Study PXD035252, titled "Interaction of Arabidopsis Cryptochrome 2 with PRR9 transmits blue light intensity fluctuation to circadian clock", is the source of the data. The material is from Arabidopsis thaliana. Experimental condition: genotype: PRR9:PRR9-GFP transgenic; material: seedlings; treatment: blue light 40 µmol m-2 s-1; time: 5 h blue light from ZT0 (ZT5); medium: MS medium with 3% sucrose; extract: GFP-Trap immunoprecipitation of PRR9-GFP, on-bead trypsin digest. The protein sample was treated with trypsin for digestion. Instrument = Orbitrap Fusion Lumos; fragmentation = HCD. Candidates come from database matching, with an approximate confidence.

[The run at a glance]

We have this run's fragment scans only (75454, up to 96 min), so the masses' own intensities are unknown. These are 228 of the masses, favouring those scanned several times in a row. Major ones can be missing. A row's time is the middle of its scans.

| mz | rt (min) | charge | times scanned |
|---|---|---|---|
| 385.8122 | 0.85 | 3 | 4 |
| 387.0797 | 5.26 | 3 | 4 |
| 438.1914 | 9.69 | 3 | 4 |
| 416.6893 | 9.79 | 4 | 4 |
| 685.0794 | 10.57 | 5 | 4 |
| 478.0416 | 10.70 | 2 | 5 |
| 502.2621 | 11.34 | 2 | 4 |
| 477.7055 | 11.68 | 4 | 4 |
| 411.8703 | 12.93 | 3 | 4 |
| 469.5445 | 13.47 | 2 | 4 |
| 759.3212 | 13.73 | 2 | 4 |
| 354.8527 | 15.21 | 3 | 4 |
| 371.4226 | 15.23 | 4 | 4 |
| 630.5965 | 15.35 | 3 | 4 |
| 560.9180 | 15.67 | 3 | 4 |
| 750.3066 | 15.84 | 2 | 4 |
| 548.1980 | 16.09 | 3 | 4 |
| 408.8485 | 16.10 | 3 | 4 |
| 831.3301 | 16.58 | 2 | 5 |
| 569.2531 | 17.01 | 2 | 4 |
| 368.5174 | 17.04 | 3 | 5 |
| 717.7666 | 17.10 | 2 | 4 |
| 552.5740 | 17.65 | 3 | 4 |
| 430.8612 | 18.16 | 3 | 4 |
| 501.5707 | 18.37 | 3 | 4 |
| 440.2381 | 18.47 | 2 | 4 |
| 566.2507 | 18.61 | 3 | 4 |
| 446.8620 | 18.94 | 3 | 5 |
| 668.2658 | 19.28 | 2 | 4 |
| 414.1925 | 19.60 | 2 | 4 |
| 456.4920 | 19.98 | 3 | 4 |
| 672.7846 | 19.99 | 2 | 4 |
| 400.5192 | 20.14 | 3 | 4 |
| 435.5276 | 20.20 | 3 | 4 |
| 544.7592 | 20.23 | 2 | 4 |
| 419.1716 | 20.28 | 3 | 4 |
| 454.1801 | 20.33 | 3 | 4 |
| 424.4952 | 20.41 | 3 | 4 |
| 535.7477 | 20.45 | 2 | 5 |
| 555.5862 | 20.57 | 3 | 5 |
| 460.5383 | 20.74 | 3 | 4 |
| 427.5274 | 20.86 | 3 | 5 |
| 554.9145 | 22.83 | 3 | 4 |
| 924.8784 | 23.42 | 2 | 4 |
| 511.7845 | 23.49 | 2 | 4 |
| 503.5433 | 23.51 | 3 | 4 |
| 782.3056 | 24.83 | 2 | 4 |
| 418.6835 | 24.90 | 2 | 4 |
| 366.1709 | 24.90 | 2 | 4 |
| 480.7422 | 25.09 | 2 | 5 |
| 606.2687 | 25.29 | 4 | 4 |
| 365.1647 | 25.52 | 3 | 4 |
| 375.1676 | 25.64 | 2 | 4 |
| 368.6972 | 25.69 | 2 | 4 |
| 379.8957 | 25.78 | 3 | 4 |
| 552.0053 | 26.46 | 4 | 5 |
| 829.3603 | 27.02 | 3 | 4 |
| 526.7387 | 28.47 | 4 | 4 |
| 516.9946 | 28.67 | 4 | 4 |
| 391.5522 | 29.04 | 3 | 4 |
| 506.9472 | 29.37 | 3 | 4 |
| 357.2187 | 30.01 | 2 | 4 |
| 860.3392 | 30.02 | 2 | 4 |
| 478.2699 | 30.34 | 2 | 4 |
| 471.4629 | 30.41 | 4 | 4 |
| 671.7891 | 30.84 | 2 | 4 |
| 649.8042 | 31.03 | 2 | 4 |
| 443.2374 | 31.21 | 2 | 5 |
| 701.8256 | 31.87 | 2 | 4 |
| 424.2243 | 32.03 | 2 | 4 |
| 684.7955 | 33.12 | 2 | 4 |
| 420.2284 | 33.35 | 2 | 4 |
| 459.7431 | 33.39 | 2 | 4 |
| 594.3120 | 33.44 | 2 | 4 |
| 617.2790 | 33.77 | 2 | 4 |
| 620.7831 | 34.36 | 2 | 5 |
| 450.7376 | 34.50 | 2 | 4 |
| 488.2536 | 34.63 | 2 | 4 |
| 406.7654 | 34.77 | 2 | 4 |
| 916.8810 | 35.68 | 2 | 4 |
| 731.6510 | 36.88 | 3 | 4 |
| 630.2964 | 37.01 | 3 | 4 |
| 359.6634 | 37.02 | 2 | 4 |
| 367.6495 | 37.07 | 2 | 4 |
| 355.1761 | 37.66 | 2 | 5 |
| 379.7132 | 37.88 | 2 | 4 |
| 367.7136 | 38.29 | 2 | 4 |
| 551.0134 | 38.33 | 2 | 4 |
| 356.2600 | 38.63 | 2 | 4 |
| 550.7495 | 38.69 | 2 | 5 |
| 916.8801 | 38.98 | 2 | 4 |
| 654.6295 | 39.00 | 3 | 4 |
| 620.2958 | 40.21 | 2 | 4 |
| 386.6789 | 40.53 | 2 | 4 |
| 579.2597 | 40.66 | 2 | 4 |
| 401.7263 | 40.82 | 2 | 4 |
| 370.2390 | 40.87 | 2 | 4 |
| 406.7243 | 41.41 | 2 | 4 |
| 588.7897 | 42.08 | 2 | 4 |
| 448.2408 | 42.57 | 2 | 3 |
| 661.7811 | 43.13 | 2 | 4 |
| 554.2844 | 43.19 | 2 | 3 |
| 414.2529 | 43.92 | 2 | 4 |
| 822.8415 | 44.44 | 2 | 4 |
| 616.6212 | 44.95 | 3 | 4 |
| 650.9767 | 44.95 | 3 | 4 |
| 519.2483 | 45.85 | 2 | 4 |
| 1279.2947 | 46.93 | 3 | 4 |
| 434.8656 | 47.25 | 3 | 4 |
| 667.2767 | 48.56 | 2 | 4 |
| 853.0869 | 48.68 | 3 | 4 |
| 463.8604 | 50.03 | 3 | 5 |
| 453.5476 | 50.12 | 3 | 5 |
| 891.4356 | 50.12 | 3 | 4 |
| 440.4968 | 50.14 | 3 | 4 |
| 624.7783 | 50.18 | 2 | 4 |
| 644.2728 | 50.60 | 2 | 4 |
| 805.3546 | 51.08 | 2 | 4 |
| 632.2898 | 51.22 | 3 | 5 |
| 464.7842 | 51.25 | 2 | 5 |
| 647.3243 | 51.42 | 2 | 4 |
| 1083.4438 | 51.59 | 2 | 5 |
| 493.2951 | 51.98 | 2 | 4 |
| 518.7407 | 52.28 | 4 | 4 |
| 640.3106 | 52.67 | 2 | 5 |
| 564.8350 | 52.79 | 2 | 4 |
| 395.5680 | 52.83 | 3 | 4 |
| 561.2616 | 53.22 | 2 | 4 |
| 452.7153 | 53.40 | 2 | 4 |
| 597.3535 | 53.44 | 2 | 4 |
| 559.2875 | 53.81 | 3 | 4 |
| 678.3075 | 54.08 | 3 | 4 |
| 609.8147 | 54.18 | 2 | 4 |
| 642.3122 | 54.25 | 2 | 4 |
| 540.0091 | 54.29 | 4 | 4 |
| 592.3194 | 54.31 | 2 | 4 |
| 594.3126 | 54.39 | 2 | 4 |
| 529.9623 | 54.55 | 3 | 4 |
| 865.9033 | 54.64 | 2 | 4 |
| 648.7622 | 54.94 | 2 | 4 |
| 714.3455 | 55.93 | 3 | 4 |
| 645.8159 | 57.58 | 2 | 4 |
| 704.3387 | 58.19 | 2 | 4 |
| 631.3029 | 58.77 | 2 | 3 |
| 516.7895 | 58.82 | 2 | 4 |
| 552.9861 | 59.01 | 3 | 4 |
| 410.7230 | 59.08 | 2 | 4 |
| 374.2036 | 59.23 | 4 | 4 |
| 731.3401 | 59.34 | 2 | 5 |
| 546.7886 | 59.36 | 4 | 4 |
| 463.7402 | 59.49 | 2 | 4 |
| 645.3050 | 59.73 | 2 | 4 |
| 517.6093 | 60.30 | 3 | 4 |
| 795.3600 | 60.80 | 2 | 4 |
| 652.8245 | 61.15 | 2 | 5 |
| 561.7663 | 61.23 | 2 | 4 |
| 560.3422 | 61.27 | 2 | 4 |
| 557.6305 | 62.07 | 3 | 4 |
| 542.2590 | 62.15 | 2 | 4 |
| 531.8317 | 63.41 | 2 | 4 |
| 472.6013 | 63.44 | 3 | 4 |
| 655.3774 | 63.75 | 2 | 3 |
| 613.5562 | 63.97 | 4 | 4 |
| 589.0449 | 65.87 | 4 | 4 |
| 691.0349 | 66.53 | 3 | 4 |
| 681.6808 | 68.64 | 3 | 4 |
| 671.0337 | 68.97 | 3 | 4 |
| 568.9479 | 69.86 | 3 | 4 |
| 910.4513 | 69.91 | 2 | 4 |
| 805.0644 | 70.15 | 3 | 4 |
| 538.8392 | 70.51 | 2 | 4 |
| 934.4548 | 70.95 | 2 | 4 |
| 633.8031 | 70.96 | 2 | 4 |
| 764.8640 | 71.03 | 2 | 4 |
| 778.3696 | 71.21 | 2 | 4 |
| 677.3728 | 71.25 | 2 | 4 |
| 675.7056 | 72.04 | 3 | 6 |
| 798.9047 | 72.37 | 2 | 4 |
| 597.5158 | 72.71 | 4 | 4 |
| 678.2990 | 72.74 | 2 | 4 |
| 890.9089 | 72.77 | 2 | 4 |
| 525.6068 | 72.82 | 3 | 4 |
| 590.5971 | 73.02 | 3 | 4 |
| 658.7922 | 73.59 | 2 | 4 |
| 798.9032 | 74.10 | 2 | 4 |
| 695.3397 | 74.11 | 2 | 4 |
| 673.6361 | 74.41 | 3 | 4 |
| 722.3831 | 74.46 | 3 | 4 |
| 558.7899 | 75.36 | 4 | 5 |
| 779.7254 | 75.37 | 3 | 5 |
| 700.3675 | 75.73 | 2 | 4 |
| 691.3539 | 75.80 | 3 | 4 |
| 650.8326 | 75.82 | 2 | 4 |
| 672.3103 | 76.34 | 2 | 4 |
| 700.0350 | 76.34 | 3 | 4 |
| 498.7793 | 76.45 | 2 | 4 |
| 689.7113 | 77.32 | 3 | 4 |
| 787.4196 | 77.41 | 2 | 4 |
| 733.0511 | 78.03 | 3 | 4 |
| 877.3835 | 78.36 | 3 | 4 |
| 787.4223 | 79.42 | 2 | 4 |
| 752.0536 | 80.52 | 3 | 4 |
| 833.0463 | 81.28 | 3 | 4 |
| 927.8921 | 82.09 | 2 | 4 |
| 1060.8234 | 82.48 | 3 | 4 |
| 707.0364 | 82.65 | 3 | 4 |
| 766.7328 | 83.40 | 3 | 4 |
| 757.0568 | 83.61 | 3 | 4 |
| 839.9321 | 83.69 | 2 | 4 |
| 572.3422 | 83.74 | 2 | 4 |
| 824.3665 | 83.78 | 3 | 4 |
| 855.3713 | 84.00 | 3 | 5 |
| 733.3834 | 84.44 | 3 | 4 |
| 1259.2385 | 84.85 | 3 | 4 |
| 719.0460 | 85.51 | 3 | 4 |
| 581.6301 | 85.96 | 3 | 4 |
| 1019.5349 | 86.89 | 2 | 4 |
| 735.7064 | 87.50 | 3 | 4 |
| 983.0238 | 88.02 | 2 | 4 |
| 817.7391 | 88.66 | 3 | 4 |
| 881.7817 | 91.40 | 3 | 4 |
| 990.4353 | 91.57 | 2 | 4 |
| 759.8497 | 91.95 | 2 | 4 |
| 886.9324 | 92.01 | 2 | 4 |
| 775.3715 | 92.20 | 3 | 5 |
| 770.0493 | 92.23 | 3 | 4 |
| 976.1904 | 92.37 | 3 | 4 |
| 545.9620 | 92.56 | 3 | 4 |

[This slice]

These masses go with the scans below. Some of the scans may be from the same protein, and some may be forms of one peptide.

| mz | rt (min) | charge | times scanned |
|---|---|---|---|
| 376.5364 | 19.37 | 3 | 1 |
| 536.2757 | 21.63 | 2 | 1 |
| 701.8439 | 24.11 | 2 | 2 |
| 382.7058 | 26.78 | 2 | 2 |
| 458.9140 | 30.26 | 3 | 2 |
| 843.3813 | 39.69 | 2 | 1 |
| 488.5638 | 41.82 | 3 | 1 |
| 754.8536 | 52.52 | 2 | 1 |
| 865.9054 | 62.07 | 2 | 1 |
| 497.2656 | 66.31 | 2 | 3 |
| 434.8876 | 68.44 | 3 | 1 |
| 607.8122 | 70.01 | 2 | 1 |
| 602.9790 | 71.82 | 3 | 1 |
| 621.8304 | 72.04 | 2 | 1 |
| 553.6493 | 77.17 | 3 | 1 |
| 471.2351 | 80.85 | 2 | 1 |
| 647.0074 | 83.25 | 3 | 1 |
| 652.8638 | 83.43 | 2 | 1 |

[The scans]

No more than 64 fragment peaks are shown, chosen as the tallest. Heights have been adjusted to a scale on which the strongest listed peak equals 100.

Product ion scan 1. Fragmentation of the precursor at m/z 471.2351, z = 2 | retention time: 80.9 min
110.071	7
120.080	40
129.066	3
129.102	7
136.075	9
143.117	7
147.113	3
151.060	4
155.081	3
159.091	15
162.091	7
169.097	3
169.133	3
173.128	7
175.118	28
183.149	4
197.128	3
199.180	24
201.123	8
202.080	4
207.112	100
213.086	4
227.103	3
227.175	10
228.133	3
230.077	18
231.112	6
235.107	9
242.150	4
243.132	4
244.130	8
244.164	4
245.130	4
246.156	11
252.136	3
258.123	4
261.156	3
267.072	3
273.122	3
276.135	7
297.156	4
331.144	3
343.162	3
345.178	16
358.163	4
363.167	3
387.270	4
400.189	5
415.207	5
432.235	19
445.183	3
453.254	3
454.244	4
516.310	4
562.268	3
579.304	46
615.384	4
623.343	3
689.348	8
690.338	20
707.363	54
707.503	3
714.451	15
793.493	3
Likeliest peptide: SFQFWAR
Confidence: very high, 98%
Close rivals: none
Marked peaks:
y1 175.118
y2 246.156
y3 432.235
y4 579.304
y5 707.363
b2 235.107
b3 363.167
y3-17 415.207
y5-17 690.338
a2 207.112
internal-WA 258.123
internal-FQ 276.135
immonium F 120.080
immonium W 159.091

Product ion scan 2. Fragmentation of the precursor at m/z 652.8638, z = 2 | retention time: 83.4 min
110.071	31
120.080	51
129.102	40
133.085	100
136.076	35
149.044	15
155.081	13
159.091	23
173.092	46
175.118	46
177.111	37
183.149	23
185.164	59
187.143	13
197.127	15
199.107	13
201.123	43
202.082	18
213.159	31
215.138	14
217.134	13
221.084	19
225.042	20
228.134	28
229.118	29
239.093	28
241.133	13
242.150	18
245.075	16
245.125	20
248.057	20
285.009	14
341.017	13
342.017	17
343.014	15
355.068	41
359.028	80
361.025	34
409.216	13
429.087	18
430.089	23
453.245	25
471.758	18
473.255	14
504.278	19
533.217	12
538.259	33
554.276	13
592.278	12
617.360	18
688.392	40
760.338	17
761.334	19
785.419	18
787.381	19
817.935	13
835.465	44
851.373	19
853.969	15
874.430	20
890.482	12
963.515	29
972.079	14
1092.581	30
Likeliest peptide: VLEQFAISLER
Confidence: very high, 99%
Close rivals: none
Marked peaks:
y1 175.118
y4 504.278
y5 617.360
y6 688.392
y7 835.465
y8 963.515
y9 1092.581
b2 213.159
y8-18^2 473.255
a2 185.164
immonium F 120.080

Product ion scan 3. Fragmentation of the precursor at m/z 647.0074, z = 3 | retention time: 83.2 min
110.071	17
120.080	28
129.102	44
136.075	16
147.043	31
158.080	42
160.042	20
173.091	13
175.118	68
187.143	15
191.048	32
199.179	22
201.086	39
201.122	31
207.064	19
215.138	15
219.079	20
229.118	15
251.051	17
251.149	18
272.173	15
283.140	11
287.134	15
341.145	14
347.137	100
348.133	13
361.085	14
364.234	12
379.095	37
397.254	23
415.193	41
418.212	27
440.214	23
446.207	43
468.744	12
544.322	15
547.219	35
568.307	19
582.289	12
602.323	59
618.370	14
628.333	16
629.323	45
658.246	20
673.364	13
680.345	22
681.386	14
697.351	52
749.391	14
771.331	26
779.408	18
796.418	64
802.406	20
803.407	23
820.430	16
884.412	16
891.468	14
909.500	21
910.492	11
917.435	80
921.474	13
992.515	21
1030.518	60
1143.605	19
Likeliest peptide: DLKPENVLIDEEFHLK
Confidence: very high, 99%
Close rivals: none
Marked peaks:
y3 397.254
y4 544.322
y5 673.364
y6 802.406
y7 917.435
y8 1030.518
y9 1143.605
b2 229.118
b6 697.351
b7 796.418
b8 909.500
y1-18 129.102
a2 201.122
internal-PEN 341.145
internal-PENV 440.214
immonium H 110.071
immonium F 120.080

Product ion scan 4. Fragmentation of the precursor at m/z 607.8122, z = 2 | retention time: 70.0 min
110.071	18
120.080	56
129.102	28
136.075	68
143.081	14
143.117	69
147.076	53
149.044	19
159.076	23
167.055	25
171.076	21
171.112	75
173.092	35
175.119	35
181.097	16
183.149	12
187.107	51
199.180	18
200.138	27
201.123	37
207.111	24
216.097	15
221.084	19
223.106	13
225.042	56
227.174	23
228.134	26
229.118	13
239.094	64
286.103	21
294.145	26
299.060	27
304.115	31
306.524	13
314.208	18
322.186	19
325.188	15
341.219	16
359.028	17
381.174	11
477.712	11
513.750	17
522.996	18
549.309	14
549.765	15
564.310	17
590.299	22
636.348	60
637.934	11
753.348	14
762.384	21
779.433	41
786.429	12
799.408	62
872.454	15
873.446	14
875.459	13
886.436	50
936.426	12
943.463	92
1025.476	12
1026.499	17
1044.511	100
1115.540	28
Likeliest peptide: VATGSYSNLFR
Confidence: very high, 99%
Close rivals: none
Marked peaks:
y1 175.119
y2 322.186
y4 549.309
y5 636.348
y6 799.408
y7 886.436
y8 943.463
y9 1044.511
y10 1115.540
b2 171.112
y9-18 1026.499
y9-18^2 513.750
y10-17^2 549.765
a2 143.117
internal-TG 159.076
internal-AT 173.092
internal-NL-28 200.138
internal-NL 228.134
immonium F 120.080
immonium Y 136.075

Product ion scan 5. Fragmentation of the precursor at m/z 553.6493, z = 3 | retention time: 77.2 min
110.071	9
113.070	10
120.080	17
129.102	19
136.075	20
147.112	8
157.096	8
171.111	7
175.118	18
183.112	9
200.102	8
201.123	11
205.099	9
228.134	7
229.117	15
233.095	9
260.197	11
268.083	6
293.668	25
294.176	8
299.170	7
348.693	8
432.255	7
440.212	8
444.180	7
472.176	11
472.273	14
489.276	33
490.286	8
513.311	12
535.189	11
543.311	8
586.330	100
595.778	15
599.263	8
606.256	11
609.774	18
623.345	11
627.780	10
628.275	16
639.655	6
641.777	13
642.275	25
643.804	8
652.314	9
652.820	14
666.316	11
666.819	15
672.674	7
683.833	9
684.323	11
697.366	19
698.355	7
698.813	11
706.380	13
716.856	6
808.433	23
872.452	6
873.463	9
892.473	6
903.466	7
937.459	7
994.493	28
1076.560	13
Likeliest peptide: LDLIKPSSVYAPDIK
Confidence: high, 90%
Close rivals: none
Marked peaks:
y1 147.112
y2 260.197
y4 472.273
y5 543.311
y6 706.380
y8 892.473
y10 1076.560
b2 229.117
y1-18 129.102
a2 201.123
immonium Y 136.075

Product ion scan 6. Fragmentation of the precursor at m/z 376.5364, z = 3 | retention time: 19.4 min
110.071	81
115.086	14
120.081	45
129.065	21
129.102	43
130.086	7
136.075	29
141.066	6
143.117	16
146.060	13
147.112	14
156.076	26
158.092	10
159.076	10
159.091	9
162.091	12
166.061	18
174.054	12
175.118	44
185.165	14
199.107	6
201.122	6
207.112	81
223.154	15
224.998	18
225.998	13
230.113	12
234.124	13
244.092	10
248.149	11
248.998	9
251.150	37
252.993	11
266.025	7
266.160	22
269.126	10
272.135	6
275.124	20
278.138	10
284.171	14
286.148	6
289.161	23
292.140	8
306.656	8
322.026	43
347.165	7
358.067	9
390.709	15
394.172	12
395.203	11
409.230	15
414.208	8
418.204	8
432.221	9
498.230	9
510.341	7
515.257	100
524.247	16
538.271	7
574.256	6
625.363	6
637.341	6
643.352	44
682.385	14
Likeliest peptide: SFLHKPENR
Confidence: very high, 99%
Close rivals: none
Marked peaks:
y1 175.118
y2 289.161
y3 418.204
y4 515.257
y5 643.352
y6^2 390.709
y1-17 158.092
y2-17 272.135
y4-17 498.230
b4-18^2 234.124
a2 207.112
internal-LH-28 223.154
internal-EN 244.092
internal-LH 251.150
internal-HK 266.160
immonium H 110.071
immonium F 120.081

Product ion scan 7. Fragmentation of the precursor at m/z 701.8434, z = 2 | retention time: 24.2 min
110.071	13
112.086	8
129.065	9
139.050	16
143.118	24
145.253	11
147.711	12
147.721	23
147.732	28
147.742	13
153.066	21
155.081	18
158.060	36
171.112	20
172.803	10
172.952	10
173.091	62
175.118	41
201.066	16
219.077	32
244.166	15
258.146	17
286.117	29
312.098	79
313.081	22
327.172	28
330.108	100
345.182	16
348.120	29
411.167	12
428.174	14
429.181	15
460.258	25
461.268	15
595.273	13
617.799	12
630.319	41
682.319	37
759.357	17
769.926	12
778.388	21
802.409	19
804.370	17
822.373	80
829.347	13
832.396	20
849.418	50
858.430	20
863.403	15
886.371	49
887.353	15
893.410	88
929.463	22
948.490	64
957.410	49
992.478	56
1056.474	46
Likeliest peptide: VASSEAVEPSPSSR
Confidence: very high, 99%
Close rivals: none
Marked peaks:
y1 175.118
y6 630.319
y7 759.357
y8 858.430
y9 929.463
b2 171.112
b3 258.146
b4 345.182
b4-18 327.172
a2 143.118
immonium R-17 112.086

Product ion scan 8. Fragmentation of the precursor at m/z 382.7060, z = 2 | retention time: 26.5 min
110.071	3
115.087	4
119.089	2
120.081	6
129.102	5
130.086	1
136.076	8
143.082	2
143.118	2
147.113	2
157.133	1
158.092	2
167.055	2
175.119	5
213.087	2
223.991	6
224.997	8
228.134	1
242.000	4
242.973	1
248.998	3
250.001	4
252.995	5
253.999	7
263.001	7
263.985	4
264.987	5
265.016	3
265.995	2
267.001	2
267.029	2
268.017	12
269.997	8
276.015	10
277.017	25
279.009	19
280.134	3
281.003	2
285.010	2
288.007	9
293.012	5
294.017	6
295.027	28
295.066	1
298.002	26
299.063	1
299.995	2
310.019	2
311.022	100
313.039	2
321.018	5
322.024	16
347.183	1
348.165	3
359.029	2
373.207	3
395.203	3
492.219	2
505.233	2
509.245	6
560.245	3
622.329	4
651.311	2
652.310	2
Likeliest peptide: AALNYGR
Confidence: moderate, 80%
Close rivals: none
Marked peaks:
y1 175.119
y3 395.203
y4 509.245
y5 622.329
y6^2 347.183
b2 143.082
y1-17 158.092
y4-17 492.219
a2 115.087
immonium Y 136.076

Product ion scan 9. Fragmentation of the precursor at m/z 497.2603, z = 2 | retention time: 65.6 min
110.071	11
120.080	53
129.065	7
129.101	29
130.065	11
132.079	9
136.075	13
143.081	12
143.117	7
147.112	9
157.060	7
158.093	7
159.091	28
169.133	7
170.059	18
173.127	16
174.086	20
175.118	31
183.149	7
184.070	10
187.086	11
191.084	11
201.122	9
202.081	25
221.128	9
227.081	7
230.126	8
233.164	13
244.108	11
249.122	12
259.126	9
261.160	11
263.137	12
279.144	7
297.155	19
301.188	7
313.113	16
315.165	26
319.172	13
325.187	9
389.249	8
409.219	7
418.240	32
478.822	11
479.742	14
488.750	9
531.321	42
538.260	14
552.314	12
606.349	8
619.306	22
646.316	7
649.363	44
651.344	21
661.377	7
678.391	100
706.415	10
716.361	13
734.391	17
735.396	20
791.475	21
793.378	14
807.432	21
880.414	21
Likeliest peptide: WGTPYLTR
Confidence: very high, 99%
Close rivals: none
Marked peaks:
y1 175.118
y3 389.249
y4 552.314
y5 649.363
y5^2 325.187
y7 807.432
b2 244.108
y1-17 158.093
prec-17^2 488.750
immonium Y 136.075
immonium W 159.091
Likely interfering peptide: NSIFIVSGR (2+), giving b2 202.081, b3 315.165, y3 319.172, y4 418.240, y5 531.321, y6 678.391, y7 791.475

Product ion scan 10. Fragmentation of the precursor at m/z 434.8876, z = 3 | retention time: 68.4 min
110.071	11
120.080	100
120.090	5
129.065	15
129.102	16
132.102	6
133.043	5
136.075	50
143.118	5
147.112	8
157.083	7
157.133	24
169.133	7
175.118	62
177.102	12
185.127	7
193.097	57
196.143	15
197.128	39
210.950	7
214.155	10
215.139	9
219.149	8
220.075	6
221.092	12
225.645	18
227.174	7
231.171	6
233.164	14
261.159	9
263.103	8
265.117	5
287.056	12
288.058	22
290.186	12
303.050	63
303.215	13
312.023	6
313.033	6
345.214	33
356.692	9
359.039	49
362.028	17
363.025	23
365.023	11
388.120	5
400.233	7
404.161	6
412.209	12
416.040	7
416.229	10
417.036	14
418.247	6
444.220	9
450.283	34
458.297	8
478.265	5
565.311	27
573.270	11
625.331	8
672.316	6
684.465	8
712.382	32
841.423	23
Likeliest peptide: QIGYEFDFKR
Confidence: very high, 99%
Close rivals: none
Marked peaks:
y1 175.118
y2 303.215
y3 450.283
y3^2 225.645
y4 565.311
y5 712.382
y5^2 356.692
y6 841.423
y6-18^2 412.209
b4-18 444.220
b5-18 573.270
a2 214.155
immonium F 120.080
immonium Y 136.075

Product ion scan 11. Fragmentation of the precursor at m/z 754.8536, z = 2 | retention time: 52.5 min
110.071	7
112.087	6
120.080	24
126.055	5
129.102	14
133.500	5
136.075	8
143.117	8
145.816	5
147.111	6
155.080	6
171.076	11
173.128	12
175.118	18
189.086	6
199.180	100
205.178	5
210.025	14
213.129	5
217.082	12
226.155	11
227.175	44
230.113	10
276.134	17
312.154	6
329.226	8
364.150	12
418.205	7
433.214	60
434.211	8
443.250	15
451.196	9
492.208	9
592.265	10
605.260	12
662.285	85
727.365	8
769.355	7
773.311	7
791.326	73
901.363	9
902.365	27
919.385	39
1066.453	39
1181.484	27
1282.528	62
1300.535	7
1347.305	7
Likeliest peptide: LITDFQEGGDSGGGR
Confidence: very high, 99%
Close rivals: none
Marked peaks:
y1 175.118
y5 433.214
y7 605.260
y8 662.285
y9 791.326
y10 919.385
y11 1066.453
y12 1181.484
y13 1282.528
b2 227.175
b4 443.250
y9-18 773.311
y10-17 902.365
y10-18^2 451.196
a2 199.180
internal-TD-28 189.086
internal-TD 217.082
internal-FQ 276.134
internal-TDF 364.150
internal-TDFQ 492.208
immonium R-17 112.087
immonium F 120.080

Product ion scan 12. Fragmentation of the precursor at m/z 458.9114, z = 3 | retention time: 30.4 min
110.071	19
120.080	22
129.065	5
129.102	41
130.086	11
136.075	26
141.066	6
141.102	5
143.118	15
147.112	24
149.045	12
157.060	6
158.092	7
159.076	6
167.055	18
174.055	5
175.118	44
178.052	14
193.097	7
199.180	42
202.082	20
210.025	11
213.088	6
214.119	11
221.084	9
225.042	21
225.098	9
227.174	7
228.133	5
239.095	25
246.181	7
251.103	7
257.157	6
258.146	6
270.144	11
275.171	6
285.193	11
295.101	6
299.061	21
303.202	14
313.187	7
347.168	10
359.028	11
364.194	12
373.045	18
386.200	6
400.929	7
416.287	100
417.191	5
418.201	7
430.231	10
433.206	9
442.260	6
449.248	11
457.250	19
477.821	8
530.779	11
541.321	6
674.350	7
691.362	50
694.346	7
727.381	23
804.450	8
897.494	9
Likeliest peptide: SNLYGIGEHTKR
Confidence: high, 90%
Close rivals: none
Marked peaks:
y1 175.118
y4 541.321
y6 727.381
y6^2 364.194
y8 897.494
y8^2 449.248
y9^2 530.779
b2 202.082
y1-17 158.092
internal-GIG 228.133
immonium H 110.071
immonium Y 136.075

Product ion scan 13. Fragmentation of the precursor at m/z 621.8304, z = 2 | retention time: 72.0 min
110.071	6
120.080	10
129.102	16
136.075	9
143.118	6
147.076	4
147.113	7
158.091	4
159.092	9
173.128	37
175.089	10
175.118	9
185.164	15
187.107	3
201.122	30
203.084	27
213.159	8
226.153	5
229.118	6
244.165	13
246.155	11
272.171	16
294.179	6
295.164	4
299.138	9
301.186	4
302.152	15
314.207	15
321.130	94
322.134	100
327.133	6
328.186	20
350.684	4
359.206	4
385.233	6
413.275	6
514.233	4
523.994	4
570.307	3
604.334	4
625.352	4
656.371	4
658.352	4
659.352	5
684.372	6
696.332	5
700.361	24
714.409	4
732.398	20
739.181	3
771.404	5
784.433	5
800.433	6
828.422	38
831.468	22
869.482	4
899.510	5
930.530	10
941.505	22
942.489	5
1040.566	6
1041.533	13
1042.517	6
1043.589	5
Likeliest peptide: AMVLGAPLEDAR
Confidence: very high, 99%
Close rivals: none
Marked peaks:
y1 175.118
y2 246.155
y6 700.361
y6^2 350.684
y7 771.404
y8 828.422
y9 941.505
y10 1040.566
b2 203.084
b3 302.152
y1-17 158.091
a2 175.089

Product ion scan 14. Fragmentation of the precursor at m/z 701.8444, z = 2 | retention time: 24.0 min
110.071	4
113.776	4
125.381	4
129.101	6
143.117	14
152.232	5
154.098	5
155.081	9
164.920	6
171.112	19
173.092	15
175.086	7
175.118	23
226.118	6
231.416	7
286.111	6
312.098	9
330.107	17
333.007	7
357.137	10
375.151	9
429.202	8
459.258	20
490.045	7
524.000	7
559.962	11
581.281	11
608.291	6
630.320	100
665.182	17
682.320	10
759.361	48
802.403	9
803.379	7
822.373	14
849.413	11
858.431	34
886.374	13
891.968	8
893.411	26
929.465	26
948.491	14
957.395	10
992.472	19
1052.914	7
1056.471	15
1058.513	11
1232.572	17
Same precursor as scan 7 and at about the same time. Recurring here: that scan's b2, y1, y6, y7, y8 and y9.
Likeliest peptide: VASSEAVEPSPSSR
Confidence: very high, 99%
Close rivals: none
Marked peaks:
y1 175.118
y6 630.320
y7 759.361
y8 858.431
y9 929.465
y10 1058.513
y12 1232.572
b2 171.112
a2 143.117
internal-ASSE 375.151

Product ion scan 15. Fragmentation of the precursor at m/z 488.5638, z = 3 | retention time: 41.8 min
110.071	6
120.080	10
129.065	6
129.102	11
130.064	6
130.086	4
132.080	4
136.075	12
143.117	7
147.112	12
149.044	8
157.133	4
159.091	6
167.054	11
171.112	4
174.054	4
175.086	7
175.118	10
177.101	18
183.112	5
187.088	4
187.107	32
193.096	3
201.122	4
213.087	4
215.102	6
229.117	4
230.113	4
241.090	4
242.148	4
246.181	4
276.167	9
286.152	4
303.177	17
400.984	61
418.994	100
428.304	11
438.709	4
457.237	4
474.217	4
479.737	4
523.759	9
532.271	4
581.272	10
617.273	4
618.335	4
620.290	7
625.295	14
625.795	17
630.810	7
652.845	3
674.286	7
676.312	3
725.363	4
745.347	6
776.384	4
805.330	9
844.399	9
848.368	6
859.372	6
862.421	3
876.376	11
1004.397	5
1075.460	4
Likeliest peptide: DVADRDSESGWVK
Confidence: high, 90%
Close rivals: none
Marked peaks:
y1 147.112
y2 246.181
y11^2 625.295
b2 215.102
y1-18 129.102
y1-17 130.086
a2 187.107
immonium W 159.091
y11^2 iso1 625.795

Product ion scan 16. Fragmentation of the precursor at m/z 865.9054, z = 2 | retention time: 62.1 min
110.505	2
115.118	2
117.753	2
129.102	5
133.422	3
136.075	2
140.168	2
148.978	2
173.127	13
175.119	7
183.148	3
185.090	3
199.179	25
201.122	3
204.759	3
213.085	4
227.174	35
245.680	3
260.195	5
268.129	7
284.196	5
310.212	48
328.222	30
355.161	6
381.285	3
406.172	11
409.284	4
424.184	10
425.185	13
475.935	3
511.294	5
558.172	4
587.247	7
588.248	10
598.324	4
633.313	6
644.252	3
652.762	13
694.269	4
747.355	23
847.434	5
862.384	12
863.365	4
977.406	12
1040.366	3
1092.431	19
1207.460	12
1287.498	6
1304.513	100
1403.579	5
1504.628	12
Likeliest peptide: LITVPDDDDNGC(+57.02)LGAR
Confidence: very high, 99%
Close rivals: none
Marked peaks:
y1 175.119
y6 633.313
y7 747.355
y8 862.384
y9 977.406
y10 1092.431
y11 1207.460
y12 1304.513
y12^2 652.762
y13 1403.579
y14 1504.628
b2 227.174
b3 328.222
y12-17 1287.498
y12-17^2 644.252
b3-18 310.212
b4-18 409.284
a2 199.179
internal-TV-28 173.127
internal-PD-28 185.090
internal-TV 201.122
internal-PD 213.085

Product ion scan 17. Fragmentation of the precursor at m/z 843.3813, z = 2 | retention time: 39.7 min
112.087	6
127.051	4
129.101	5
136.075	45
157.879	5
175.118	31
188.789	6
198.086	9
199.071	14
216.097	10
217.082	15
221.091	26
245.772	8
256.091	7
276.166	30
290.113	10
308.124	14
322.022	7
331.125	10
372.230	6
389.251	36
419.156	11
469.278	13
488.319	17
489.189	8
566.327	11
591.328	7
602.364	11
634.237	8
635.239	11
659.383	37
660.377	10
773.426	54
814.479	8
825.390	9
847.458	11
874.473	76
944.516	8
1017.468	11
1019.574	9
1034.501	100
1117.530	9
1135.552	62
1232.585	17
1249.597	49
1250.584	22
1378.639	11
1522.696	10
Likeliest peptide: YGSENTC(+57.02)TNGNVLTR
Confidence: very high, 99%
Close rivals: none
Marked peaks:
y1 175.118
y2 276.166
y3 389.251
y4 488.319
y5 602.364
y6 659.383
y7 773.426
y8 874.473
y9 1034.501
y10 1135.552
y11 1249.597
y12 1378.639
y14 1522.696
b2 221.091
b3 308.124
y9-17 1017.468
y10-18 1117.530
b3-18 290.113
b4-18 419.156
internal-NT-18 198.086
internal-SE-18 199.071
internal-NT 216.097
internal-SE 217.082
internal-SEN 331.125
immonium R-17 112.087
immonium Y 136.075

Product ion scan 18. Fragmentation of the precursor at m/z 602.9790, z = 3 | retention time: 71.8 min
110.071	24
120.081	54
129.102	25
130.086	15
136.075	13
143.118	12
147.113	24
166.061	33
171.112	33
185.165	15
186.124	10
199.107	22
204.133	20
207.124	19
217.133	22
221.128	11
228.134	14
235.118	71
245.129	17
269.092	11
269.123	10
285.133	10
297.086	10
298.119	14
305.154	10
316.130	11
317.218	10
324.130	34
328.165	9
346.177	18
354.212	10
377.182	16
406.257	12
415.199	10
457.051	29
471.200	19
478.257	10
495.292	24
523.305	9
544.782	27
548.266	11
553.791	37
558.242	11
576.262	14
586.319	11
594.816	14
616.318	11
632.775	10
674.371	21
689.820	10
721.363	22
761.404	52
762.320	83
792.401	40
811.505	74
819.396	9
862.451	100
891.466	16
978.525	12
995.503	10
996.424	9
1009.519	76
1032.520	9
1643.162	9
Likeliest peptide: SGFFHADPHPGNILIGK
Confidence: high, 90%
Close rivals: none
Marked peaks:
y1 147.113
y2 204.133
y3 317.218
y8 811.505
y8^2 406.257
y10^2 523.305
b5 576.262
b7 762.320
b9 996.424
b12^2 632.775
y1-18 129.102
y1-17 130.086
y2-18 186.124
b5-18 558.242
internal-PGN 269.123
internal-HAD 324.130
internal-FHAD 471.200
internal-PGNIL 495.292
internal-PHPGNI 616.318
immonium H 110.071
immonium F 120.081

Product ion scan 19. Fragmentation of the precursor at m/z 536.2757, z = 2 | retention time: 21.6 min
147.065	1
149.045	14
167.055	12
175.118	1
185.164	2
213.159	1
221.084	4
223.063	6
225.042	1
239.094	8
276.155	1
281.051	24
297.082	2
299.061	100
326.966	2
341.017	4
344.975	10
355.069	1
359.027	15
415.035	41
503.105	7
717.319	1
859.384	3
Likeliest peptide: LVAASGEPGDR
Confidence: high, 90%
Close rivals: none
Marked peaks:
y1 175.118
y7 717.319
y9 859.384
b2 213.159
a2 185.164

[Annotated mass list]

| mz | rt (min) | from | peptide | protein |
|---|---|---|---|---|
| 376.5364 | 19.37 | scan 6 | SFLHKPENR | hypothetical protein (A0A178UNT9) |
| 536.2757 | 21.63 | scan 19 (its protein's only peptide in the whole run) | LVAASGEPGDR | PBD1 (or a close relative) (rests on one peptide) |
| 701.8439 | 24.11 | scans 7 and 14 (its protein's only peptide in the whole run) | VASSEAVEPSPSSR | BIM1 (rests on one peptide) |
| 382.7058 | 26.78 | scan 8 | AALNYGR (uncertain) | SH3P2, if the peptide is right |
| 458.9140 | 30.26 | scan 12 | SNLYGIGEHTKR | Maltase (A0A7G2FDZ4) |
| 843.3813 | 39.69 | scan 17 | YGSENTC(+57.02)TNGNVLTR | SH3P2 |
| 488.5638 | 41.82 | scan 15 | DVADRDSESGWVK | BRR2A |
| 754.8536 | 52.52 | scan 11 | LITDFQEGGDSGGGR | BRR2A |
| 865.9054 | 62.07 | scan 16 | LITVPDDDDNGC(+57.02)LGAR | hypothetical protein (A0A178UNT9) |
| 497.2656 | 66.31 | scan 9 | WGTPYLTR | Uncharacterized protein (A0A178W2B7) |
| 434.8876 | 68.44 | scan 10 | QIGYEFDFKR | Protein kinase superfamily protein (F4JRQ4) |
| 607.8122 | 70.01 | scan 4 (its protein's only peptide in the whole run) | VATGSYSNLFR | PP2AB2 (rests on one peptide) |
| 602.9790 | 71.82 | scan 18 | SGFFHADPHPGNILIGK | Protein kinase superfamily protein (F4JRQ4) |
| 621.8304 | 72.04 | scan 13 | AMVLGAPLEDAR | SH3P2 |
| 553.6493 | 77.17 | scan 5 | LDLIKPSSVYAPDIK | Maltase (A0A7G2FDZ4) |
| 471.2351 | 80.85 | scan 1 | SFQFWAR | Protein kinase superfamily protein (F4JRQ4) |
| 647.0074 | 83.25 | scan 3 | DLKPENVLIDEEFHLK | hypothetical protein (A0A178UNT9) |
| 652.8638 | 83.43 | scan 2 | VLEQFAISLER | hypothetical protein (A0A178UNT9) |

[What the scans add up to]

- Scans 1, 10 and 18: 3 peptides of Protein kinase superfamily protein (At4g24810, F4JRQ4). These scans cover residues 23-29, 205-214 and 301-317 of its 481 residues.
- Scans 2, 3, 6 and 16: 4 peptides of hypothetical protein (At5g58950, A0A178UNT9). These scans cover residues 235-250, 297-305, 335-350 and 462-472 of its 525 residues.
- Scans 5 and 12: 2 peptides of Maltase (AT9943_LOCUS18913, A0A7G2FDZ4). These scans cover residues 479-493 and 614-625 of its 1324 residues.
- Scans 11 and 15: 2 peptides of DExH-box ATP-dependent RNA helicase DExH12 (BRR2A, Q9SYP1). These scans cover residues 186-200 and 416-428 of its 2171 residues.
- Scans 13 and 17: 2 peptides of SH3 domain-containing protein 2 (SH3P2, Q8VWF1). These scans cover residues 92-106 and 139-150 of its 368 residues. Scan 8 may belong here too.